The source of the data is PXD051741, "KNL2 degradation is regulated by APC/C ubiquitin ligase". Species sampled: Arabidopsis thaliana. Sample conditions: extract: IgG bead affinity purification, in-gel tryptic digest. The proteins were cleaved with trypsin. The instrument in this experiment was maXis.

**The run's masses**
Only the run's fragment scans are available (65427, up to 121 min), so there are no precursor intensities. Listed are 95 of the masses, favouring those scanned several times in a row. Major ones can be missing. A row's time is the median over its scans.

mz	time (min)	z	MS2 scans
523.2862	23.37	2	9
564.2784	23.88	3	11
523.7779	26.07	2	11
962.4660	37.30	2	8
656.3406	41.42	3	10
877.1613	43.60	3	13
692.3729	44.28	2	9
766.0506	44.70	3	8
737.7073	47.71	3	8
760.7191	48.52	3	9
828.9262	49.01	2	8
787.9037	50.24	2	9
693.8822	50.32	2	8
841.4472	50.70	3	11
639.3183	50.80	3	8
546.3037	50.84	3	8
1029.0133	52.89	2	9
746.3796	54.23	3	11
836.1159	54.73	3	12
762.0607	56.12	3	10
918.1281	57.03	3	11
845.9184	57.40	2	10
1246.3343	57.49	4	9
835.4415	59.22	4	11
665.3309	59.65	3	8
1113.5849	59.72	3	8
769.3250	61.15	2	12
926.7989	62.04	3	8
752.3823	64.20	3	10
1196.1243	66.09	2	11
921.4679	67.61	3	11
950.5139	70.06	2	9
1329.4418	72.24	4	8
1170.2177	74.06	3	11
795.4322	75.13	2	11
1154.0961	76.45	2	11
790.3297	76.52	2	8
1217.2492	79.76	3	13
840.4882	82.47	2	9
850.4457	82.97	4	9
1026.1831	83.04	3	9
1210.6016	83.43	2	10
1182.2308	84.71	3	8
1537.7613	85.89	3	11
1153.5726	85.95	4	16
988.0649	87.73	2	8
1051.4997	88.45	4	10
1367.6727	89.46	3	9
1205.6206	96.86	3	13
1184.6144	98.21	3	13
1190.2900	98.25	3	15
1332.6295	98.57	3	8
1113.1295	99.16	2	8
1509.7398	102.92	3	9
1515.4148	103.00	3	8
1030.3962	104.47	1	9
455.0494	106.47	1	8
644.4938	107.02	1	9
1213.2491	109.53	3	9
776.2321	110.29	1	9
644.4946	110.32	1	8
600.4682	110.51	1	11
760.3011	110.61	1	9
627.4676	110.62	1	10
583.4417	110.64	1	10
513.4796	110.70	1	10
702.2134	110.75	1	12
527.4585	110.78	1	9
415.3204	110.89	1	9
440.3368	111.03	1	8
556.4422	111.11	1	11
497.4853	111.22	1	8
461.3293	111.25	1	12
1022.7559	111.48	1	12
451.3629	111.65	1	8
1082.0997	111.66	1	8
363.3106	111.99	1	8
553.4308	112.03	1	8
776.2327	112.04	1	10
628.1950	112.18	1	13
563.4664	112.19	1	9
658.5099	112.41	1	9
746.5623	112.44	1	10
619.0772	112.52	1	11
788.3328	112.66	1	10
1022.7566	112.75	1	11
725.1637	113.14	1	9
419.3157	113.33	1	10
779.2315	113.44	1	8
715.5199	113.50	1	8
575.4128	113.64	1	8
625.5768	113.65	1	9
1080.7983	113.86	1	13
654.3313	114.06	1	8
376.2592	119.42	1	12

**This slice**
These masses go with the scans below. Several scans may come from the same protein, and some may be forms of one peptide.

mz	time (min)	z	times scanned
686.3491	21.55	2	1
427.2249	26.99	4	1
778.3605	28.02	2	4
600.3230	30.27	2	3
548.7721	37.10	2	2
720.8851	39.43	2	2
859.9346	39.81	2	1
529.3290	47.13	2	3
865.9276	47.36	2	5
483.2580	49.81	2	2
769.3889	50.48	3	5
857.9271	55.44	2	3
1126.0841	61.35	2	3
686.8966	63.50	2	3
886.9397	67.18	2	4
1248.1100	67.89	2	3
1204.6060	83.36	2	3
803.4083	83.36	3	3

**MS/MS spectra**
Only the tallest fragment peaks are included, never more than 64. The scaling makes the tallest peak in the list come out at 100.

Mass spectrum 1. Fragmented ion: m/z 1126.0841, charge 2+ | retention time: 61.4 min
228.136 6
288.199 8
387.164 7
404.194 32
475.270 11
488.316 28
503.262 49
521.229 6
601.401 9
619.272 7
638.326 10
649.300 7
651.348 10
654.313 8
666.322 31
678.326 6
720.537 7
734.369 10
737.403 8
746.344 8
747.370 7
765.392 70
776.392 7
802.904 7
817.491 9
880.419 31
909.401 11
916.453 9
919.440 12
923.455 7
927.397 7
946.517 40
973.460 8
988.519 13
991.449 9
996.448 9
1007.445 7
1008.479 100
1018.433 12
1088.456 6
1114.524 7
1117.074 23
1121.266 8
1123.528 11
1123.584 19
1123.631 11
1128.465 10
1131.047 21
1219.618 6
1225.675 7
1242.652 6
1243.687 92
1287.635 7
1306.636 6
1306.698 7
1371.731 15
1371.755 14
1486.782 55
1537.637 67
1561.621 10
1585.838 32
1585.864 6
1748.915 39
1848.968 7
Leading candidate: FQQVYVDQPTVEDTISILR
Match confidence: secure, 99%
Source protein: Chaperone protein ClpB3, chloroplastic (CLPB3, Q9LF37)
Assigned peaks:
228.136 6 internal QV
288.199 8 y2
387.164 7 b3-17
404.194 32 b3
475.270 11 unassigned
488.316 28 y4
503.262 49 b4
521.229 6 unassigned
601.401 9 y5
619.272 7 unassigned
638.326 10 a5
649.300 7 b5-17
651.348 10 unassigned
654.313 8 unassigned
666.322 31 b5
678.326 6 unassigned
720.537 7 unassigned
734.369 10 unassigned
737.403 8 unassigned
746.344 8 unassigned
747.370 7 b6-18
765.392 70 b6
776.392 7 unassigned
802.904 7 unassigned
817.491 9 y7
880.419 31 b7
909.401 11 unassigned
916.453 9 unassigned
919.440 12 unassigned
923.455 7 unassigned
927.397 7 unassigned
946.517 40 y8
973.460 8 unassigned
988.519 13 y17^2
991.449 9 b8-17
996.448 9 unassigned
1007.445 7 unassigned
1008.479 100 b8
1018.433 12 unassigned
1088.456 6 unassigned
1114.524 7 unassigned
1117.074 23 precursor-18^2
1121.266 8 unassigned
1123.528 11 unassigned
1123.584 19 unassigned
1123.631 11 unassigned
1128.465 10 unassigned
1131.047 21 unassigned
1219.618 6 unassigned
1225.675 7 y11-18
1242.652 6 unassigned
1243.687 92 y11
1287.635 7 b11-18
1306.636 6 unassigned
1306.698 7 unassigned
1371.731 15 unassigned
1371.755 14 y12
1486.782 55 y13
1537.637 67 unassigned
1561.621 10 unassigned
1585.838 32 y14
1585.864 6 unassigned
1748.915 39 y15
1848.968 7 unassigned

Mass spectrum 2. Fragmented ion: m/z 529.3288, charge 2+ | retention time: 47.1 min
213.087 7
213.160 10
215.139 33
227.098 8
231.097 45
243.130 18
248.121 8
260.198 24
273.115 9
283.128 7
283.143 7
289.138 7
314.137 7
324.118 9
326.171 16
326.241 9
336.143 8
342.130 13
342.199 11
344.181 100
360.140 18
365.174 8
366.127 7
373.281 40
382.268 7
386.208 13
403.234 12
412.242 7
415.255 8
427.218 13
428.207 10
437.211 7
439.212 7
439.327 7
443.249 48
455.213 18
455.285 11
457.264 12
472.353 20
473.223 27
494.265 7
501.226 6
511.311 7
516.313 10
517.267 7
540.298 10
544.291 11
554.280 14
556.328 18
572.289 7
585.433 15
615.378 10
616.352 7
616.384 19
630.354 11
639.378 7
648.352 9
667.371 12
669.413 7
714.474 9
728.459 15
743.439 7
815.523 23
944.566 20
Leading candidate: IETELVLLK
Match confidence: secure, 99%
Source protein: Chaperone protein ClpB3, chloroplastic (CLPB3, Q9LF37)
Assigned peaks:
213.087 7 internal ET-18
213.160 10 internal LV
215.139 33 a2
227.098 8 unassigned
231.097 45 internal ET
243.130 18 b2
248.121 8 unassigned
260.198 24 y2
273.115 9 unassigned
283.128 7 unassigned
283.143 7 unassigned
289.138 7 unassigned
314.137 7 unassigned
324.118 9 unassigned
326.171 16 b3-18
326.241 9 internal LVL
336.143 8 unassigned
342.130 13 internal ETE-18
342.199 11 internal ELV
344.181 100 b3
360.140 18 internal ETE
365.174 8 unassigned
366.127 7 unassigned
373.281 40 y3
382.268 7 unassigned
386.208 13 unassigned
403.234 12 unassigned
412.242 7 unassigned
415.255 8 unassigned
427.218 13 unassigned
428.207 10 unassigned
437.211 7 unassigned
439.212 7 unassigned
439.327 7 internal LVLL
443.249 48 internal TELV
455.213 18 b4-18
455.285 11 internal ELVL
457.264 12 unassigned
472.353 20 y4
473.223 27 b4
494.265 7 unassigned
501.226 6 unassigned
511.311 7 unassigned
516.313 10 unassigned
517.267 7 unassigned
540.298 10 unassigned
544.291 11 unassigned
554.280 14 unassigned
556.328 18 unassigned
572.289 7 unassigned
585.433 15 y5
615.378 10 unassigned
616.352 7 unassigned
616.384 19 unassigned
630.354 11 unassigned
639.378 7 unassigned
648.352 9 unassigned
667.371 12 b6-18
669.413 7 unassigned
714.474 9 y6
728.459 15 unassigned
743.439 7 unassigned
815.523 23 y7
944.566 20 y8

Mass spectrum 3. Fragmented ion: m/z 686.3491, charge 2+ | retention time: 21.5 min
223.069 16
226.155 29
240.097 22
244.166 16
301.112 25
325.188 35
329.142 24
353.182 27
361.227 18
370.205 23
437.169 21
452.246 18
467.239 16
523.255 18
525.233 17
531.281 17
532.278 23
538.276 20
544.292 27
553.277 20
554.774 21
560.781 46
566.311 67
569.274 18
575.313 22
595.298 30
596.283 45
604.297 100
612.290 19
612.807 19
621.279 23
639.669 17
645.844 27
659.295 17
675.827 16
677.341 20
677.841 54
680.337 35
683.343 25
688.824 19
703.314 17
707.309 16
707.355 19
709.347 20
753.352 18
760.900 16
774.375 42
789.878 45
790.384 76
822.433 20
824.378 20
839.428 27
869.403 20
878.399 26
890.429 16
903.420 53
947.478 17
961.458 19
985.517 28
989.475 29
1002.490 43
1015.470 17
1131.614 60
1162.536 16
Leading candidate: QQIVETEHLM[Oxidation]K
Match confidence: uncertain, 60%
Source protein: Chaperone protein ClpB3, chloroplastic (CLPB3, Q9LF37), if the peptide is right
Assigned peaks:
223.069 16 unassigned
226.155 29 unassigned
240.097 22 b2-17
244.166 16 unassigned
301.112 25 unassigned
325.188 35 unassigned
329.142 24 unassigned
353.182 27 b3-17
361.227 18 unassigned
370.205 23 b3
437.169 21 unassigned
452.246 18 b4-17
467.239 16 unassigned
523.255 18 unassigned
525.233 17 unassigned
531.281 17 unassigned
532.278 23 unassigned
538.276 20 unassigned
544.292 27 y4
553.277 20 unassigned
554.774 21 unassigned
560.781 46 unassigned
566.311 67 unassigned
569.274 18 unassigned
575.313 22 unassigned
595.298 30 unassigned
596.283 45 unassigned
604.297 100 b10-18^2
612.290 19 unassigned
612.807 19 unassigned
621.279 23 unassigned
639.669 17 unassigned
645.844 27 unassigned
659.295 17 unassigned
675.827 16 unassigned
677.341 20 precursor-18^2
677.841 54 precursor-17^2
680.337 35 unassigned
683.343 25 unassigned
688.824 19 unassigned
703.314 17 unassigned
707.309 16 unassigned
707.355 19 unassigned
709.347 20 unassigned
753.352 18 unassigned
760.900 16 unassigned
774.375 42 y6
789.878 45 unassigned
790.384 76 unassigned
822.433 20 unassigned
824.378 20 unassigned
839.428 27 unassigned
869.403 20 unassigned
878.399 26 unassigned
890.429 16 unassigned
903.420 53 y7
947.478 17 unassigned
961.458 19 unassigned
985.517 28 unassigned
989.475 29 unassigned
1002.490 43 y8
1015.470 17 unassigned
1131.614 60 unassigned
1162.536 16 unassigned

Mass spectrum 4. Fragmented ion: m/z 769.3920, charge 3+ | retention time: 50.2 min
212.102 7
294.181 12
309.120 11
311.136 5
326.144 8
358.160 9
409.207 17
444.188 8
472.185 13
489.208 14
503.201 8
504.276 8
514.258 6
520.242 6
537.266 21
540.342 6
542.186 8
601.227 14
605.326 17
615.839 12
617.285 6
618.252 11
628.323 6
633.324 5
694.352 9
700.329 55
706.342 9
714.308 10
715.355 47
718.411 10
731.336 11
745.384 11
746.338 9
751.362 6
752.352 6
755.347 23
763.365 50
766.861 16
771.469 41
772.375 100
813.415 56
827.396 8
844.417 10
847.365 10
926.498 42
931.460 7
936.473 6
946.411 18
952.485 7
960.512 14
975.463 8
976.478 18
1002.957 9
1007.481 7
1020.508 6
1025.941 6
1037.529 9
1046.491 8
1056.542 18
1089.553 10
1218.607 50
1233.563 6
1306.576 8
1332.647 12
Leading candidate: LIGAPPGYVGYEEGGQLTETVR
Match confidence: probable, 90%
Source protein: Chaperone protein ClpB3, chloroplastic (CLPB3, Q9LF37)
Assigned peaks:
212.102 7 unassigned
294.181 12 unassigned
309.120 11 unassigned
311.136 5 unassigned
326.144 8 unassigned
358.160 9 unassigned
409.207 17 unassigned
444.188 8 unassigned
472.185 13 unassigned
489.208 14 unassigned
503.201 8 unassigned
504.276 8 y4
514.258 6 unassigned
520.242 6 unassigned
537.266 21 unassigned
540.342 6 unassigned
542.186 8 unassigned
601.227 14 unassigned
605.326 17 y5
615.839 12 unassigned
617.285 6 unassigned
618.252 11 unassigned
628.323 6 unassigned
633.324 5 unassigned
694.352 9 unassigned
700.329 55 unassigned
706.342 9 unassigned
714.308 10 unassigned
715.355 47 unassigned
718.411 10 y6
731.336 11 unassigned
745.384 11 unassigned
746.338 9 unassigned
751.362 6 unassigned
752.352 6 unassigned
755.347 23 unassigned
763.365 50 unassigned
766.861 16 unassigned
771.469 41 unassigned
772.375 100 unassigned
813.415 56 unassigned
827.396 8 unassigned
844.417 10 unassigned
847.365 10 unassigned
926.498 42 unassigned
931.460 7 unassigned
936.473 6 unassigned
946.411 18 unassigned
952.485 7 unassigned
960.512 14 y9
975.463 8 unassigned
976.478 18 y18^2
1002.957 9 unassigned
1007.481 7 unassigned
1020.508 6 unassigned
1025.941 6 unassigned
1037.529 9 unassigned
1046.491 8 unassigned
1056.542 18 unassigned
1089.553 10 y10
1218.607 50 y11
1233.563 6 unassigned
1306.576 8 unassigned
1332.647 12 unassigned
Probable co-eluting peptide: VEEMDWEGIDGVR/2 at m/z 767.85, with b3 358.160 | y7 745.384 | y8 931.460 | y9 1046.491 | y11 1306.576

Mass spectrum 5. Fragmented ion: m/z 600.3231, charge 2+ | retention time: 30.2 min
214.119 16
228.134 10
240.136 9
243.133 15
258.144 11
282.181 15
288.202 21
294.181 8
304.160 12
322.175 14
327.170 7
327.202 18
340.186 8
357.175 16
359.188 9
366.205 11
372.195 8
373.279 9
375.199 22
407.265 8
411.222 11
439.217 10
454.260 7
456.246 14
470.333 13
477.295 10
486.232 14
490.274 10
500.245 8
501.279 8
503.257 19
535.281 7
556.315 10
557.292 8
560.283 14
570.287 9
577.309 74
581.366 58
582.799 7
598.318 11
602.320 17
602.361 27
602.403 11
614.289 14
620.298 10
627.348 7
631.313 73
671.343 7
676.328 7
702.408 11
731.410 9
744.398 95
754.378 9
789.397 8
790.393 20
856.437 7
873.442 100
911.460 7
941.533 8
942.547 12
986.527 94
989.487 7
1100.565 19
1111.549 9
Leading candidate: VNLEIQQAER
Match confidence: secure, 99%
Source protein: Chaperone protein ClpB3, chloroplastic (CLPB3, Q9LF37)
Assigned peaks:
214.119 16 b2
228.134 10 internal NL
240.136 9 unassigned
243.133 15 internal LE
258.144 11 unassigned
282.181 15 unassigned
288.202 21 unassigned
294.181 8 unassigned
304.160 12 y2
322.175 14 unassigned
327.170 7 unassigned
327.202 18 b3
340.186 8 unassigned
357.175 16 internal NLE
359.188 9 unassigned
366.205 11 unassigned
372.195 8 unassigned
373.279 9 unassigned
375.199 22 y3
407.265 8 unassigned
411.222 11 unassigned
439.217 10 b4-17
454.260 7 unassigned
456.246 14 b4
470.333 13 unassigned
477.295 10 unassigned
486.232 14 y4-17
490.274 10 unassigned
500.245 8 unassigned
501.279 8 unassigned
503.257 19 y4
535.281 7 unassigned
556.315 10 unassigned
557.292 8 unassigned
560.283 14 unassigned
570.287 9 unassigned
577.309 74 unassigned
581.366 58 unassigned
582.799 7 unassigned
598.318 11 unassigned
602.320 17 unassigned
602.361 27 unassigned
602.403 11 unassigned
614.289 14 y5-17
620.298 10 unassigned
627.348 7 unassigned
631.313 73 y5
671.343 7 unassigned
676.328 7 unassigned
702.408 11 unassigned
731.410 9 unassigned
744.398 95 y6
754.378 9 unassigned
789.397 8 unassigned
790.393 20 unassigned
856.437 7 unassigned
873.442 100 y7
911.460 7 unassigned
941.533 8 unassigned
942.547 12 unassigned
986.527 94 y8
989.487 7 unassigned
1100.565 19 y9
1111.549 9 unassigned

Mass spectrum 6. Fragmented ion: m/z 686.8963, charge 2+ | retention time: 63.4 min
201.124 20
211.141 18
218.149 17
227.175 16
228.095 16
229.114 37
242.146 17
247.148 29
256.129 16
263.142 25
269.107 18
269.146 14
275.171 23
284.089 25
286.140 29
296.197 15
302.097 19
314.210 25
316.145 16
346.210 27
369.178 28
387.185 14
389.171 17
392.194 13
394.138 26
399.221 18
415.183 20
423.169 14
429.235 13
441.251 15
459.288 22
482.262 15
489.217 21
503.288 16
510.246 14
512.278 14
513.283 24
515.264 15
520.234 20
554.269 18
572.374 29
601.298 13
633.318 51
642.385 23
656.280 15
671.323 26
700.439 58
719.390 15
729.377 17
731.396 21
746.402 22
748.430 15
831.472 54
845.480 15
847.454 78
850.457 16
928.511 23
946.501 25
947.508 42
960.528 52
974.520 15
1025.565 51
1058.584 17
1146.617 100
Leading candidate: LISLDMGALIAGAK
Match confidence: secure, 99%
Source protein: Chaperone protein ClpB3, chloroplastic (CLPB3, Q9LF37)
Assigned peaks:
201.124 20 y2-17
211.141 18 unassigned
218.149 17 y2
227.175 16 b2
228.095 16 unassigned
229.114 37 unassigned
242.146 17 unassigned
247.148 29 unassigned
256.129 16 unassigned
263.142 25 unassigned
269.107 18 unassigned
269.146 14 unassigned
275.171 23 y3
284.089 25 unassigned
286.140 29 unassigned
296.197 15 b3-18
302.097 19 unassigned
314.210 25 b3
316.145 16 unassigned
346.210 27 y4
369.178 28 unassigned
387.185 14 unassigned
389.171 17 unassigned
392.194 13 unassigned
394.138 26 unassigned
399.221 18 unassigned
415.183 20 unassigned
423.169 14 unassigned
429.235 13 internal ISLD
441.251 15 unassigned
459.288 22 y5
482.262 15 unassigned
489.217 21 unassigned
503.288 16 unassigned
510.246 14 unassigned
512.278 14 unassigned
513.283 24 unassigned
515.264 15 unassigned
520.234 20 unassigned
554.269 18 unassigned
572.374 29 y6
601.298 13 unassigned
633.318 51 unassigned
642.385 23 unassigned
656.280 15 unassigned
671.323 26 unassigned
700.439 58 y8
719.390 15 unassigned
729.377 17 unassigned
731.396 21 unassigned
746.402 22 unassigned
748.430 15 unassigned
831.472 54 y9
845.480 15 unassigned
847.454 78 unassigned
850.457 16 unassigned
928.511 23 unassigned
946.501 25 y10
947.508 42 unassigned
960.528 52 unassigned
974.520 15 unassigned
1025.565 51 unassigned
1058.584 17 unassigned
1146.617 100 y12

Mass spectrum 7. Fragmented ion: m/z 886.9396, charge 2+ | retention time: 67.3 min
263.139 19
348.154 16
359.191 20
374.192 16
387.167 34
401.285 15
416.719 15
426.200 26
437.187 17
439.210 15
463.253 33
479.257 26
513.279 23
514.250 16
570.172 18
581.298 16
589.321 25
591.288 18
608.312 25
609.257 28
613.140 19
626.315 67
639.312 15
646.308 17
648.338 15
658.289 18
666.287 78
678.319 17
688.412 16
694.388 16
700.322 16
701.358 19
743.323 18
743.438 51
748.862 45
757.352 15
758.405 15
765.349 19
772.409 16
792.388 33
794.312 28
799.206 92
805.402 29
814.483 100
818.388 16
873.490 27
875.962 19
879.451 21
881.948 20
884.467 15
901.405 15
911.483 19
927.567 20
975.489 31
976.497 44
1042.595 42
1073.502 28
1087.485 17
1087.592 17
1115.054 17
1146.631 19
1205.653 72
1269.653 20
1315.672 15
Leading candidate: YIC[Carbamidomethyl]MYDIADQVLLR
Match confidence: secure, 99%
Source protein: Periodic tryptophan protein 2 (PWP2, Q8VYZ5)
Assigned peaks:
263.139 19 unassigned
348.154 16 unassigned
359.191 20 unassigned
374.192 16 unassigned
387.167 34 unassigned
401.285 15 y3
416.719 15 unassigned
426.200 26 unassigned
437.187 17 b3
439.210 15 unassigned
463.253 33 unassigned
479.257 26 unassigned
513.279 23 y9-17^2
514.250 16 unassigned
570.172 18 internal C[Carbamidomethyl]MYD
581.298 16 unassigned
589.321 25 unassigned
591.288 18 unassigned
608.312 25 unassigned
609.257 28 unassigned
613.140 19 unassigned
626.315 67 unassigned
639.312 15 unassigned
646.308 17 unassigned
648.338 15 unassigned
658.289 18 unassigned
666.287 78 unassigned
678.319 17 unassigned
688.412 16 unassigned
694.388 16 unassigned
700.322 16 unassigned
701.358 19 unassigned
743.323 18 unassigned
743.438 51 y6
748.862 45 y12^2
757.352 15 unassigned
758.405 15 unassigned
765.349 19 unassigned
772.409 16 unassigned
792.388 33 unassigned
794.312 28 unassigned
799.206 92 unassigned
805.402 29 y13^2
814.483 100 y7
818.388 16 unassigned
873.490 27 unassigned
875.962 19 unassigned
879.451 21 unassigned
881.948 20 unassigned
884.467 15 unassigned
901.405 15 unassigned
911.483 19 unassigned
927.567 20 y8
975.489 31 unassigned
976.497 44 unassigned
1042.595 42 y9
1073.502 28 unassigned
1087.485 17 unassigned
1087.592 17 unassigned
1115.054 17 unassigned
1146.631 19 unassigned
1205.653 72 y10
1269.653 20 unassigned
1315.672 15 unassigned

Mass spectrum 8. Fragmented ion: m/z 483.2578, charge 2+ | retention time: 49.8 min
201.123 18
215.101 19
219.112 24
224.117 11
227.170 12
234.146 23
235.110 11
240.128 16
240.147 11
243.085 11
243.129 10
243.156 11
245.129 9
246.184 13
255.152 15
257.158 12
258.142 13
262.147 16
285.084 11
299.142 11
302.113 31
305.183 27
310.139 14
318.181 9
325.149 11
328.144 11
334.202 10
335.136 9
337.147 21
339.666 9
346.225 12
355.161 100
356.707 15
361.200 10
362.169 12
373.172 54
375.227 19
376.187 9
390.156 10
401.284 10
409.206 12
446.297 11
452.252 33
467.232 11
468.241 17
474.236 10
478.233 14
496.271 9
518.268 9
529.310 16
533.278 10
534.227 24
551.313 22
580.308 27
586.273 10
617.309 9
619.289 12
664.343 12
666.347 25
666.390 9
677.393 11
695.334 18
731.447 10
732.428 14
Leading candidate: LWDVFASK
Match confidence: probable, 90%
Source protein: Periodic tryptophan protein 2 (PWP2, Q8VYZ5)
Assigned peaks:
201.123 18 unassigned
215.101 19 unassigned
219.112 24 unassigned
224.117 11 unassigned
227.170 12 unassigned
234.146 23 y2
235.110 11 unassigned
240.128 16 unassigned
240.147 11 unassigned
243.085 11 unassigned
243.129 10 unassigned
243.156 11 unassigned
245.129 9 unassigned
246.184 13 unassigned
255.152 15 unassigned
257.158 12 unassigned
258.142 13 unassigned
262.147 16 unassigned
285.084 11 unassigned
299.142 11 unassigned
302.113 31 unassigned
305.183 27 y3
310.139 14 unassigned
318.181 9 unassigned
325.149 11 unassigned
328.144 11 unassigned
334.202 10 unassigned
335.136 9 unassigned
337.147 21 unassigned
339.666 9 unassigned
346.225 12 unassigned
355.161 100 unassigned
356.707 15 unassigned
361.200 10 unassigned
362.169 12 unassigned
373.172 54 unassigned
375.227 19 unassigned
376.187 9 unassigned
390.156 10 unassigned
401.284 10 unassigned
409.206 12 unassigned
446.297 11 unassigned
452.252 33 y4
467.232 11 unassigned
468.241 17 unassigned
474.236 10 unassigned
478.233 14 unassigned
496.271 9 unassigned
518.268 9 unassigned
529.310 16 unassigned
533.278 10 unassigned
534.227 24 unassigned
551.313 22 unassigned
580.308 27 unassigned
586.273 10 unassigned
617.309 9 unassigned
619.289 12 unassigned
664.343 12 unassigned
666.347 25 y6
666.390 9 unassigned
677.393 11 unassigned
695.334 18 unassigned
731.447 10 unassigned
732.428 14 unassigned

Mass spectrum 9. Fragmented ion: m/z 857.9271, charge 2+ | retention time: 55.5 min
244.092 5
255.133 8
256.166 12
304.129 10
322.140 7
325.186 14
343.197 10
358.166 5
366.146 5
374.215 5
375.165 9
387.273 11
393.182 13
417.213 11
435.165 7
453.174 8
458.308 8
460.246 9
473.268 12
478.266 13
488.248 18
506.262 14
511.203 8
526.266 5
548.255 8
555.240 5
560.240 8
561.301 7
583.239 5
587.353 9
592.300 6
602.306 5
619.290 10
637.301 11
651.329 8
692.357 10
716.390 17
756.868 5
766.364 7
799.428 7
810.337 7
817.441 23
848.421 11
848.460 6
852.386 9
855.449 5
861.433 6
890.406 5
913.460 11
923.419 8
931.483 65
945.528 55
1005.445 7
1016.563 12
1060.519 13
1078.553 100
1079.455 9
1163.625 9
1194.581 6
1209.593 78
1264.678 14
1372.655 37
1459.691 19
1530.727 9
Leading candidate: ALASYMFNTEEALVR
Match confidence: secure, 99%
Source protein: Chaperone protein ClpB3, chloroplastic (CLPB3, Q9LF37)
Assigned peaks:
244.092 5 unassigned
255.133 8 unassigned
256.166 12 b3
304.129 10 internal ASY-18
322.140 7 internal ASY
325.186 14 b4-18
343.197 10 b4
358.166 5 unassigned
366.146 5 unassigned
374.215 5 unassigned
375.165 9 unassigned
387.273 11 y3
393.182 13 unassigned
417.213 11 unassigned
435.165 7 unassigned
453.174 8 unassigned
458.308 8 y4
460.246 9 unassigned
473.268 12 unassigned
478.266 13 a5
488.248 18 b5-18
506.262 14 b5
511.203 8 unassigned
526.266 5 unassigned
548.255 8 unassigned
555.240 5 unassigned
560.240 8 unassigned
561.301 7 unassigned
583.239 5 unassigned
587.353 9 y5
592.300 6 unassigned
602.306 5 unassigned
619.290 10 b6-18
637.301 11 b6
651.329 8 unassigned
692.357 10 unassigned
716.390 17 y6
756.868 5 y13-18^2
766.364 7 b7-18
799.428 7 y7-18
810.337 7 unassigned
817.441 23 y7
848.421 11 unassigned
848.460 6 unassigned
852.386 9 unassigned
855.449 5 unassigned
861.433 6 unassigned
890.406 5 unassigned
913.460 11 unassigned
923.419 8 unassigned
931.483 65 y8
945.528 55 unassigned
1005.445 7 unassigned
1016.563 12 unassigned
1060.519 13 unassigned
1078.553 100 y9
1079.455 9 unassigned
1163.625 9 unassigned
1194.581 6 unassigned
1209.593 78 y10
1264.678 14 unassigned
1372.655 37 y11
1459.691 19 y12
1530.727 9 y13

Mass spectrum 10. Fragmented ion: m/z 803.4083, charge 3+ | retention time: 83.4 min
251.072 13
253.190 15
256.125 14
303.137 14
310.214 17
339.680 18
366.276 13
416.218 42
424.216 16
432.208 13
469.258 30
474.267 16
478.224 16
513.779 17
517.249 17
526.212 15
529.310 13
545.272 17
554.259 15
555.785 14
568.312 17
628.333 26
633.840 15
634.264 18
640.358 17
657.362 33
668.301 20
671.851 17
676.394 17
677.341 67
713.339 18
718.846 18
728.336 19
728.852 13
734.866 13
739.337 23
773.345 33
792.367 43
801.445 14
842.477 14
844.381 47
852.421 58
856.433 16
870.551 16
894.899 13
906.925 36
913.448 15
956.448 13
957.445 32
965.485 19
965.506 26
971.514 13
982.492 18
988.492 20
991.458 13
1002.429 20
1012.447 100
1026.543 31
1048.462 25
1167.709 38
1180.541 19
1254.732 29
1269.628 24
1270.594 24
Leading candidate: INITDAAVDLLGSLGYDPNYGAR
Match confidence: probable, 90%
Source protein: Chaperone protein ClpB3, chloroplastic (CLPB3, Q9LF37)
Assigned peaks:
251.072 13 unassigned
253.190 15 unassigned
256.125 14 unassigned
303.137 14 unassigned
310.214 17 unassigned
339.680 18 unassigned
366.276 13 unassigned
416.218 42 unassigned
424.216 16 unassigned
432.208 13 unassigned
469.258 30 unassigned
474.267 16 unassigned
478.224 16 y8^2
513.779 17 unassigned
517.249 17 unassigned
526.212 15 unassigned
529.310 13 unassigned
545.272 17 unassigned
554.259 15 y10-18^2
555.785 14 unassigned
568.312 17 unassigned
628.333 26 b6
633.840 15 unassigned
634.264 18 unassigned
640.358 17 unassigned
657.362 33 unassigned
668.301 20 unassigned
671.851 17 unassigned
676.394 17 unassigned
677.341 67 y6
713.339 18 unassigned
718.846 18 unassigned
728.336 19 unassigned
728.852 13 unassigned
734.866 13 unassigned
739.337 23 unassigned
773.345 33 unassigned
792.367 43 y7
801.445 14 unassigned
842.477 14 unassigned
844.381 47 unassigned
852.421 58 unassigned
856.433 16 unassigned
870.551 16 unassigned
894.899 13 unassigned
906.925 36 unassigned
913.448 15 b9
956.448 13 unassigned
957.445 32 unassigned
965.485 19 unassigned
965.506 26 unassigned
971.514 13 unassigned
982.492 18 unassigned
988.492 20 unassigned
991.458 13 unassigned
1002.429 20 unassigned
1012.447 100 y9
1026.543 31 b10
1048.462 25 unassigned
1167.709 38 unassigned
1180.541 19 unassigned
1254.732 29 unassigned
1269.628 24 unassigned
1270.594 24 unassigned

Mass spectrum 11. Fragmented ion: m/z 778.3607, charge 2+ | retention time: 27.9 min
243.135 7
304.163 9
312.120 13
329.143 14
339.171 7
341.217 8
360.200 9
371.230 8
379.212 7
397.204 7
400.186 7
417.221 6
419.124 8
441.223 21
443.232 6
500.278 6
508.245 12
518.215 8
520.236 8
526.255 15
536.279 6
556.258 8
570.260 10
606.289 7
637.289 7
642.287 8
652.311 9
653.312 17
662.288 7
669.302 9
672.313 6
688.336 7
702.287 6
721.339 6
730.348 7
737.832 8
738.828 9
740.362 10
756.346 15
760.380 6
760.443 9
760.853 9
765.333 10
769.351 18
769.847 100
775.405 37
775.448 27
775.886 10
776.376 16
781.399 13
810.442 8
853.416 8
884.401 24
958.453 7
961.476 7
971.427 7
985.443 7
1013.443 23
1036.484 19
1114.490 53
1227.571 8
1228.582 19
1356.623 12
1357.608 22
Leading candidate: QAELTEQWEHER
Match confidence: secure, 99%
Source protein: Chaperone protein ClpB3, chloroplastic (CLPB3, Q9LF37)
Assigned peaks:
243.135 7 internal EL
304.163 9 y2
312.120 13 b3-17
329.143 14 b3
339.171 7 unassigned
341.217 8 unassigned
360.200 9 unassigned
371.230 8 unassigned
379.212 7 unassigned
397.204 7 unassigned
400.186 7 unassigned
417.221 6 unassigned
419.124 8 unassigned
441.223 21 y3
443.232 6 unassigned
500.278 6 unassigned
508.245 12 unassigned
518.215 8 unassigned
520.236 8 unassigned
526.255 15 b5-17
536.279 6 unassigned
556.258 8 unassigned
570.260 10 y4
606.289 7 unassigned
637.289 7 unassigned
642.287 8 unassigned
652.311 9 unassigned
653.312 17 unassigned
662.288 7 unassigned
669.302 9 unassigned
672.313 6 b6
688.336 7 unassigned
702.287 6 unassigned
721.339 6 unassigned
730.348 7 unassigned
737.832 8 unassigned
738.828 9 unassigned
740.362 10 unassigned
756.346 15 y5
760.380 6 unassigned
760.443 9 unassigned
760.853 9 unassigned
765.333 10 unassigned
769.351 18 precursor-18^2
769.847 100 precursor-17^2
775.405 37 unassigned
775.448 27 unassigned
775.886 10 unassigned
776.376 16 unassigned
781.399 13 unassigned
810.442 8 unassigned
853.416 8 unassigned
884.401 24 y6
958.453 7 unassigned
961.476 7 unassigned
971.427 7 unassigned
985.443 7 unassigned
1013.443 23 y7
1036.484 19 unassigned
1114.490 53 y8
1227.571 8 y9
1228.582 19 unassigned
1356.623 12 y10
1357.608 22 unassigned

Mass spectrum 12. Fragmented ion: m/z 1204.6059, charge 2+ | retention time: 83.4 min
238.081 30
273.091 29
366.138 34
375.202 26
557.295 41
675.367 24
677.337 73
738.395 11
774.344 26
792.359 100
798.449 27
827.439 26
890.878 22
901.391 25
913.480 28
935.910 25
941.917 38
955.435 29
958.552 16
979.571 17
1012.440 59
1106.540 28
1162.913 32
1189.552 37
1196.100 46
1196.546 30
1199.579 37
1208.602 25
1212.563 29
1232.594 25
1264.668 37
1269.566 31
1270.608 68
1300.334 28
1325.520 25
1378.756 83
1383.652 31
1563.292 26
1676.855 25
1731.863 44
The same neutral mass as scan 10, at another charge and at about the same time. Shared peaks include scan 10's y6, y7 and y9.
Leading candidate: INITDAAVDLLGSLGYDPNYGAR
Match confidence: probable, 90%
Source protein: Chaperone protein ClpB3, chloroplastic (CLPB3, Q9LF37)
Assigned peaks:
238.081 30 unassigned
273.091 29 unassigned
366.138 34 unassigned
375.202 26 unassigned
557.295 41 b5
675.367 24 unassigned
677.337 73 y6
738.395 11 unassigned
774.344 26 y7-18
792.359 100 y7
798.449 27 b8
827.439 26 unassigned
890.878 22 unassigned
901.391 25 unassigned
913.480 28 b9
935.910 25 unassigned
941.917 38 unassigned
955.435 29 y8
958.552 16 unassigned
979.571 17 unassigned
1012.440 59 y9
1106.540 28 unassigned
1162.913 32 unassigned
1189.552 37 unassigned
1196.100 46 precursor-17^2
1196.546 30 unassigned
1199.579 37 unassigned
1208.602 25 unassigned
1212.563 29 y11
1232.594 25 unassigned
1264.668 37 unassigned
1269.566 31 y12
1270.608 68 unassigned
1300.334 28 unassigned
1325.520 25 unassigned
1378.756 83 b14-18
1383.652 31 unassigned
1563.292 26 unassigned
1676.855 25 unassigned
1731.863 44 b17

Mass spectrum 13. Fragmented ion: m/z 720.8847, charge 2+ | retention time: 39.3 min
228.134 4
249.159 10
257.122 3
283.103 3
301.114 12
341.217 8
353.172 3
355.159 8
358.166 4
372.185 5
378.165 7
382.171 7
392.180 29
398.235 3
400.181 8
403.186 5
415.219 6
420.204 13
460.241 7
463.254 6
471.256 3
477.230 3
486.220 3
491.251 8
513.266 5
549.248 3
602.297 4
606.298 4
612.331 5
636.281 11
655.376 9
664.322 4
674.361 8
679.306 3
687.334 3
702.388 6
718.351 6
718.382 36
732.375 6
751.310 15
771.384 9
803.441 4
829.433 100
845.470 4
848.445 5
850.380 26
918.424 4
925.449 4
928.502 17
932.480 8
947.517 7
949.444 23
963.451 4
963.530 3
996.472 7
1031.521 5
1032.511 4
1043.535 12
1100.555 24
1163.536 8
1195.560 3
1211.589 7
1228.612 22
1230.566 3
Leading candidate: IVQGDVPQALMNR
Match confidence: secure, 99%
Source protein: Chaperone protein ClpB3, chloroplastic (CLPB3, Q9LF37)
Assigned peaks:
228.134 4 unassigned
249.159 10 unassigned
257.122 3 unassigned
283.103 3 unassigned
301.114 12 internal QGD
341.217 8 b3
353.172 3 unassigned
355.159 8 unassigned
358.166 4 unassigned
372.185 5 unassigned
378.165 7 unassigned
382.171 7 unassigned
392.180 29 unassigned
398.235 3 b4
400.181 8 internal VQGD
403.186 5 unassigned
415.219 6 y7^2
420.204 13 y3
460.241 7 unassigned
463.254 6 unassigned
471.256 3 unassigned
477.230 3 unassigned
486.220 3 unassigned
491.251 8 unassigned
513.266 5 b5
549.248 3 unassigned
602.297 4 unassigned
606.298 4 y11-17^2
612.331 5 b6
636.281 11 unassigned
655.376 9 unassigned
664.322 4 unassigned
674.361 8 unassigned
679.306 3 unassigned
687.334 3 unassigned
702.388 6 unassigned
718.351 6 unassigned
718.382 36 unassigned
732.375 6 y6
751.310 15 unassigned
771.384 9 unassigned
803.441 4 unassigned
829.433 100 y7
845.470 4 unassigned
848.445 5 unassigned
850.380 26 unassigned
918.424 4 unassigned
925.449 4 unassigned
928.502 17 y8
932.480 8 unassigned
947.517 7 unassigned
949.444 23 unassigned
963.451 4 unassigned
963.530 3 unassigned
996.472 7 unassigned
1031.521 5 unassigned
1032.511 4 unassigned
1043.535 12 y9
1100.555 24 y10
1163.536 8 unassigned
1195.560 3 unassigned
1211.589 7 y11-17
1228.612 22 y11
1230.566 3 unassigned
Probable co-eluting peptide: LYDVVVDSEDTGK/2 at m/z 720.35, with b3 392.180 | b4 491.251 | y5 549.248 | y6 636.281 | y7 751.310 | y8 850.380 | y9 949.444 | y11 1163.536

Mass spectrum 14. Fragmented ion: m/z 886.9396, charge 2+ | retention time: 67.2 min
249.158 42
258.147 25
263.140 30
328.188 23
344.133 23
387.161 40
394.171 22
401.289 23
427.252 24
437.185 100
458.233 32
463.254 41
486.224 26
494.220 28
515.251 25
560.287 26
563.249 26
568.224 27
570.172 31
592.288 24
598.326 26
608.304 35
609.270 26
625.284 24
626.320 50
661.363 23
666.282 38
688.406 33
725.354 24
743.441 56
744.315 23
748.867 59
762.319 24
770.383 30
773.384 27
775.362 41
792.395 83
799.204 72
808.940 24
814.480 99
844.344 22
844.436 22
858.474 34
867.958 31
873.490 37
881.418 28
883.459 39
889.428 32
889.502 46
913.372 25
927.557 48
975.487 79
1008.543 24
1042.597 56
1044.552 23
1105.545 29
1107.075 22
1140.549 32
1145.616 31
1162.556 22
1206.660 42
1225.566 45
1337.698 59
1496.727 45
The same precursor as scan 7 and at about the same time. Recurring here: scan 7's b3, y3, y6, y7, y8, y9 and y12^2.
Leading candidate: YIC[Carbamidomethyl]MYDIADQVLLR
Match confidence: secure, 99%
Source protein: Periodic tryptophan protein 2 (PWP2, Q8VYZ5)
Assigned peaks:
249.158 42 a2
258.147 25 unassigned
263.140 30 unassigned
328.188 23 unassigned
344.133 23 unassigned
387.161 40 unassigned
394.171 22 unassigned
401.289 23 y3
427.252 24 unassigned
437.185 100 b3
458.233 32 unassigned
463.254 41 unassigned
486.224 26 unassigned
494.220 28 unassigned
515.251 25 unassigned
560.287 26 unassigned
563.249 26 unassigned
568.224 27 b4
570.172 31 internal C[Carbamidomethyl]MYD
592.288 24 unassigned
598.326 26 unassigned
608.304 35 unassigned
609.270 26 unassigned
625.284 24 unassigned
626.320 50 unassigned
661.363 23 unassigned
666.282 38 unassigned
688.406 33 unassigned
725.354 24 unassigned
743.441 56 y6
744.315 23 unassigned
748.867 59 y12^2
762.319 24 unassigned
770.383 30 unassigned
773.384 27 unassigned
775.362 41 unassigned
792.395 83 unassigned
799.204 72 unassigned
808.940 24 unassigned
814.480 99 y7
844.344 22 unassigned
844.436 22 unassigned
858.474 34 unassigned
867.958 31 unassigned
873.490 37 unassigned
881.418 28 unassigned
883.459 39 unassigned
889.428 32 unassigned
889.502 46 unassigned
913.372 25 unassigned
927.557 48 y8
975.487 79 unassigned
1008.543 24 unassigned
1042.597 56 y9
1044.552 23 unassigned
1105.545 29 unassigned
1107.075 22 unassigned
1140.549 32 unassigned
1145.616 31 unassigned
1162.556 22 unassigned
1206.660 42 unassigned
1225.566 45 unassigned
1337.698 59 unassigned
1496.727 45 y12

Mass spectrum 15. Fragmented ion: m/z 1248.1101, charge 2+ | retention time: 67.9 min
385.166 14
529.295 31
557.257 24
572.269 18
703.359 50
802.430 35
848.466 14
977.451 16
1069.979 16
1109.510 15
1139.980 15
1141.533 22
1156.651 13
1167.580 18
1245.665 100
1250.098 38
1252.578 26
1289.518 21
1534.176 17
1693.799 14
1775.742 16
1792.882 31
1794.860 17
Leading candidate: LTQQEFTEMAWQSIVSSPDVAK
Match confidence: uncertain, 60%
Source protein: Chaperone protein ClpB3, chloroplastic (CLPB3, Q9LF37), if the peptide is right
Assigned peaks:
385.166 14 unassigned
529.295 31 y5
557.257 24 unassigned
572.269 18 unassigned
703.359 50 y7
802.430 35 y8
848.466 14 unassigned
977.451 16 b8
1069.979 16 unassigned
1109.510 15 unassigned
1139.980 15 unassigned
1141.533 22 unassigned
1156.651 13 unassigned
1167.580 18 unassigned
1245.665 100 unassigned
1250.098 38 unassigned
1252.578 26 unassigned
1289.518 21 unassigned
1534.176 17 unassigned
1693.799 14 b14
1775.742 16 unassigned
1792.882 31 b15
1794.860 17 unassigned

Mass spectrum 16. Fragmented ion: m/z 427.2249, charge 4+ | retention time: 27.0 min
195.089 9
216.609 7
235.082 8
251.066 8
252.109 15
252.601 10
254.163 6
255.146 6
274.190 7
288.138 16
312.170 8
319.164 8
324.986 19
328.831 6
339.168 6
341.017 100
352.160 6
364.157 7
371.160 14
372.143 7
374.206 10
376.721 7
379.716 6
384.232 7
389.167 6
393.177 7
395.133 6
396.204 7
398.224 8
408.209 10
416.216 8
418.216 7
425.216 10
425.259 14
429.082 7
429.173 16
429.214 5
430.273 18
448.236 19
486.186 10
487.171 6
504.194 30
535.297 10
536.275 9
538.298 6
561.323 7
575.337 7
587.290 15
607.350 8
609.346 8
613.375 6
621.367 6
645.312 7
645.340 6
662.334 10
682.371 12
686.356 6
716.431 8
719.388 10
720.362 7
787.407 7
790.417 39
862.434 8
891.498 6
Leading candidate: HNHDVLTVAFRPDGK
Match confidence: secure, 99%
Source protein: Periodic tryptophan protein 2 (PWP2, Q8VYZ5)
Assigned peaks:
195.089 9 b3^2
216.609 7 unassigned
235.082 8 b2-17
251.066 8 unassigned
252.109 15 b2
252.601 10 b4^2
254.163 6 unassigned
255.146 6 unassigned
274.190 7 unassigned
288.138 16 unassigned
312.170 8 unassigned
319.164 8 y3
324.986 19 unassigned
328.831 6 unassigned
339.168 6 unassigned
341.017 100 unassigned
352.160 6 internal HDV
364.157 7 unassigned
371.160 14 b3-18
372.143 7 b3-17
374.206 10 unassigned
376.721 7 unassigned
379.716 6 unassigned
384.232 7 unassigned
389.167 6 b3
393.177 7 unassigned
395.133 6 unassigned
396.204 7 unassigned
398.224 8 unassigned
408.209 10 unassigned
416.216 8 y4
418.216 7 unassigned
425.216 10 unassigned
425.259 14 unassigned
429.082 7 unassigned
429.173 16 unassigned
429.214 5 unassigned
430.273 18 unassigned
448.236 19 unassigned
486.186 10 b4-18
487.171 6 b4-17
504.194 30 b4
535.297 10 unassigned
536.275 9 unassigned
538.298 6 unassigned
561.323 7 unassigned
575.337 7 unassigned
587.290 15 unassigned
607.350 8 unassigned
609.346 8 unassigned
613.375 6 unassigned
621.367 6 unassigned
645.312 7 unassigned
645.340 6 unassigned
662.334 10 unassigned
682.371 12 unassigned
686.356 6 unassigned
716.431 8 unassigned
719.388 10 y6
720.362 7 unassigned
787.407 7 unassigned
790.417 39 y7
862.434 8 unassigned
891.498 6 unassigned

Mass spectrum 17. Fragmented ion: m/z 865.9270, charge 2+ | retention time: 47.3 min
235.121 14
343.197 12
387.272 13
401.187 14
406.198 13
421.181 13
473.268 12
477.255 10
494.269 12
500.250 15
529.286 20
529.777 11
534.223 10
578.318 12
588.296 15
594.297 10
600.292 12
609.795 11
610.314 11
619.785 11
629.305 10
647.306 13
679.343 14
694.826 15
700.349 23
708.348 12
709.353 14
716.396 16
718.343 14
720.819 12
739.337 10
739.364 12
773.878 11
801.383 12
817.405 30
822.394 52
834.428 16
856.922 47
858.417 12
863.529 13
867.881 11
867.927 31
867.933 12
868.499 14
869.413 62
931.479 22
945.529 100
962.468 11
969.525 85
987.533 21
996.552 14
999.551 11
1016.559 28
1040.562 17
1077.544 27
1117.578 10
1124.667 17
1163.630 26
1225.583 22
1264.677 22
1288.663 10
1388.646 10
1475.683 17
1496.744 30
Relative to scan 9, this peptide measures about 16.00 Da heavier. Shared peaks include scan 9's b4, y3, y6 and y8. Moved by the same mass: that scan's y10 to 1225.583, y11 to 1388.646, y12 to 1475.683.
Leading candidate: ALASYM[Oxidation]FNTEEALVR
Match confidence: probable, 90%
Source protein: Chaperone protein ClpB3, chloroplastic (CLPB3, Q9LF37)
Assigned peaks:
235.121 14 unassigned
343.197 12 b4
387.272 13 y3
401.187 14 unassigned
406.198 13 unassigned
421.181 13 unassigned
473.268 12 unassigned
477.255 10 unassigned
494.269 12 unassigned
500.250 15 unassigned
529.286 20 unassigned
529.777 11 unassigned
534.223 10 unassigned
578.318 12 unassigned
588.296 15 unassigned
594.297 10 unassigned
600.292 12 unassigned
609.795 11 unassigned
610.314 11 unassigned
619.785 11 unassigned
629.305 10 unassigned
647.306 13 unassigned
679.343 14 unassigned
694.826 15 y11^2
700.349 23 unassigned
708.348 12 unassigned
709.353 14 unassigned
716.396 16 y6
718.343 14 unassigned
720.819 12 unassigned
739.337 10 unassigned
739.364 12 unassigned
773.878 11 unassigned
801.383 12 unassigned
817.405 30 unassigned
822.394 52 unassigned
834.428 16 unassigned
856.922 47 precursor-18^2
858.417 12 unassigned
863.529 13 unassigned
867.881 11 unassigned
867.927 31 unassigned
867.933 12 unassigned
868.499 14 unassigned
869.413 62 unassigned
931.479 22 y8
945.529 100 unassigned
962.468 11 unassigned
969.525 85 unassigned
987.533 21 unassigned
996.552 14 unassigned
999.551 11 unassigned
1016.559 28 unassigned
1040.562 17 unassigned
1077.544 27 unassigned
1117.578 10 unassigned
1124.667 17 unassigned
1163.630 26 unassigned
1225.583 22 y10
1264.677 22 unassigned
1288.663 10 unassigned
1388.646 10 y11
1475.683 17 y12
1496.744 30 unassigned

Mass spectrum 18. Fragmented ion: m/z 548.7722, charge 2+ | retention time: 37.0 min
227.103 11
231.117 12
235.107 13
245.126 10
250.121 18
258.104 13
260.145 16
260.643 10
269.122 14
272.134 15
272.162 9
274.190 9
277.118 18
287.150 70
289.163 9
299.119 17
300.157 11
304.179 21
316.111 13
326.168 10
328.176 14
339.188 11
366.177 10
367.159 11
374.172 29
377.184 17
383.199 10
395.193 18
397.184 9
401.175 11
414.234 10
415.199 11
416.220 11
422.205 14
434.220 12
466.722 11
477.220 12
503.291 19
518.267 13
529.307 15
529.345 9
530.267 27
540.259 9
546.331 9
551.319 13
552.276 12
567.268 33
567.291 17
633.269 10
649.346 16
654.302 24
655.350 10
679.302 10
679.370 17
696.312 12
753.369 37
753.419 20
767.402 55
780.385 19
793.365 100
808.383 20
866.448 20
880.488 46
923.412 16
Leading candidate: FRPEFMNR
Match confidence: probable, 95%
Source protein: Chaperone protein ClpB3, chloroplastic (CLPB3, Q9LF37) (or a close relative)
Assigned peaks:
227.103 11 unassigned
231.117 12 unassigned
235.107 13 unassigned
245.126 10 unassigned
250.121 18 unassigned
258.104 13 unassigned
260.145 16 unassigned
260.643 10 unassigned
269.122 14 unassigned
272.134 15 y2-17
272.162 9 unassigned
274.190 9 unassigned
277.118 18 unassigned
287.150 70 b2-17
289.163 9 y2
299.119 17 unassigned
300.157 11 unassigned
304.179 21 b2
316.111 13 unassigned
326.168 10 unassigned
328.176 14 unassigned
339.188 11 unassigned
366.177 10 unassigned
367.159 11 unassigned
374.172 29 internal PEF
377.184 17 unassigned
383.199 10 unassigned
395.193 18 unassigned
397.184 9 y6^2
401.175 11 unassigned
414.234 10 unassigned
415.199 11 unassigned
416.220 11 unassigned
422.205 14 unassigned
434.220 12 unassigned
466.722 11 y7-17^2
477.220 12 unassigned
503.291 19 unassigned
518.267 13 unassigned
529.307 15 unassigned
529.345 9 unassigned
530.267 27 b4
540.259 9 precursor-17^2
546.331 9 unassigned
551.319 13 unassigned
552.276 12 unassigned
567.268 33 y4
567.291 17 unassigned
633.269 10 unassigned
649.346 16 unassigned
654.302 24 unassigned
655.350 10 unassigned
679.302 10 unassigned
679.370 17 unassigned
696.312 12 y5
753.369 37 unassigned
753.419 20 unassigned
767.402 55 unassigned
780.385 19 a6
793.365 100 y6
808.383 20 b6
866.448 20 unassigned
880.488 46 unassigned
923.412 16 unassigned

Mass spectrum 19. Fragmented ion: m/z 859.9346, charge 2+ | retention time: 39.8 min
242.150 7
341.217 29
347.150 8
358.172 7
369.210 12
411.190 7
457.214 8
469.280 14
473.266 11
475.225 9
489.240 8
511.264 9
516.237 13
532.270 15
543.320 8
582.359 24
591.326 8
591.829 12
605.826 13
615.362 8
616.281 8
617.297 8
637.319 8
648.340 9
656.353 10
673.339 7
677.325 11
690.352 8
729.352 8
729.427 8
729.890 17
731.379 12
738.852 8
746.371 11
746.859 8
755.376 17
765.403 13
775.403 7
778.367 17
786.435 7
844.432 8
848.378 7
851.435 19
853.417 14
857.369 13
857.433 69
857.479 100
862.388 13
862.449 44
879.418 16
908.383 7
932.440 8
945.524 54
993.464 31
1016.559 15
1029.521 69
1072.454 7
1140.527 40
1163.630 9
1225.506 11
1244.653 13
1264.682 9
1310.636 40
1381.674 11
Leading candidate: MEITSKPTALDELDR
Match confidence: probable, 90%
Source protein: Chaperone protein ClpB3, chloroplastic (CLPB3, Q9LF37)
Assigned peaks:
242.150 7 unassigned
341.217 29 unassigned
347.150 8 unassigned
358.172 7 unassigned
369.210 12 unassigned
411.190 7 unassigned
457.214 8 b4-18
469.280 14 unassigned
473.266 11 unassigned
475.225 9 b4
489.240 8 unassigned
511.264 9 unassigned
516.237 13 unassigned
532.270 15 y4
543.320 8 unassigned
582.359 24 unassigned
591.326 8 unassigned
591.829 12 unassigned
605.826 13 unassigned
615.362 8 unassigned
616.281 8 unassigned
617.297 8 unassigned
637.319 8 unassigned
648.340 9 unassigned
656.353 10 unassigned
673.339 7 y12^2
677.325 11 unassigned
690.352 8 b6
729.352 8 unassigned
729.427 8 unassigned
729.890 17 y13^2
731.379 12 unassigned
738.852 8 unassigned
746.371 11 unassigned
746.859 8 unassigned
755.376 17 unassigned
765.403 13 unassigned
775.403 7 unassigned
778.367 17 unassigned
786.435 7 unassigned
844.432 8 unassigned
848.378 7 unassigned
851.435 19 precursor-17^2
853.417 14 unassigned
857.369 13 unassigned
857.433 69 unassigned
857.479 100 unassigned
862.388 13 unassigned
862.449 44 unassigned
879.418 16 unassigned
908.383 7 unassigned
932.440 8 unassigned
945.524 54 unassigned
993.464 31 unassigned
1016.559 15 unassigned
1029.521 69 y9
1072.454 7 unassigned
1140.527 40 unassigned
1163.630 9 unassigned
1225.506 11 unassigned
1244.653 13 y11
1264.682 9 unassigned
1310.636 40 unassigned
1381.674 11 unassigned

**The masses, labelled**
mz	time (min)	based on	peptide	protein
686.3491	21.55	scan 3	QQIVETEHLM[Oxidation]K (uncertain)	CLPB3, if the peptide is right
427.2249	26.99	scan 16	HNHDVLTVAFRPDGK	PWP2
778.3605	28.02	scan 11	QAELTEQWEHER	CLPB3
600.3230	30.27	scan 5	VNLEIQQAER	CLPB3
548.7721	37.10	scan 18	FRPEFMNR	CLPB3 (or a close relative)
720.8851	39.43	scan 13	IVQGDVPQALMNR	CLPB3
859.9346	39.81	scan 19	MEITSKPTALDELDR	CLPB3
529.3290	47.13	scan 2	IETELVLLK	CLPB3
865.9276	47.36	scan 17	ALASYM[Oxidation]FNTEEALVR	CLPB3
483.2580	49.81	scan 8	LWDVFASK	PWP2
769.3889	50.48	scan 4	LIGAPPGYVGYEEGGQLTETVR	CLPB3
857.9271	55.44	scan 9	ALASYMFNTEEALVR	CLPB3
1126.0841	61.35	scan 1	FQQVYVDQPTVEDTISILR	CLPB3
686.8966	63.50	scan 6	LISLDMGALIAGAK	CLPB3
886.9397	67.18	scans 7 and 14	YIC[Carbamidomethyl]MYDIADQVLLR	PWP2
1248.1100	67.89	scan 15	LTQQEFTEMAWQSIVSSPDVAK (uncertain)	CLPB3, if the peptide is right
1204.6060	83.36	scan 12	INITDAAVDLLGSLGYDPNYGAR	CLPB3
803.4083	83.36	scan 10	INITDAAVDLLGSLGYDPNYGAR	CLPB3

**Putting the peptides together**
- Scans 1, 2, 4, 5, 6, 9, 10, 11, 12, 13, 17, 18 and 19: 11 peptides of Chaperone protein ClpB3, chloroplastic (CLPB3, Q9LF37). These scans cover residues 299-311, 313-326, 409-427, 479-493, 520-528, 531-542, 558-567, 697-711, 726-747, 833-840 and 877-899 of its 968 residues. 1 of the peptides could also come from a close relative. Scans 3 and 15 may belong here too.
- Scans 7, 8, 14 and 16: 3 peptides of Periodic tryptophan protein 2 (PWP2, Q8VYZ5). These scans cover residues 543-550, 558-572 and 644-657 of its 900 residues.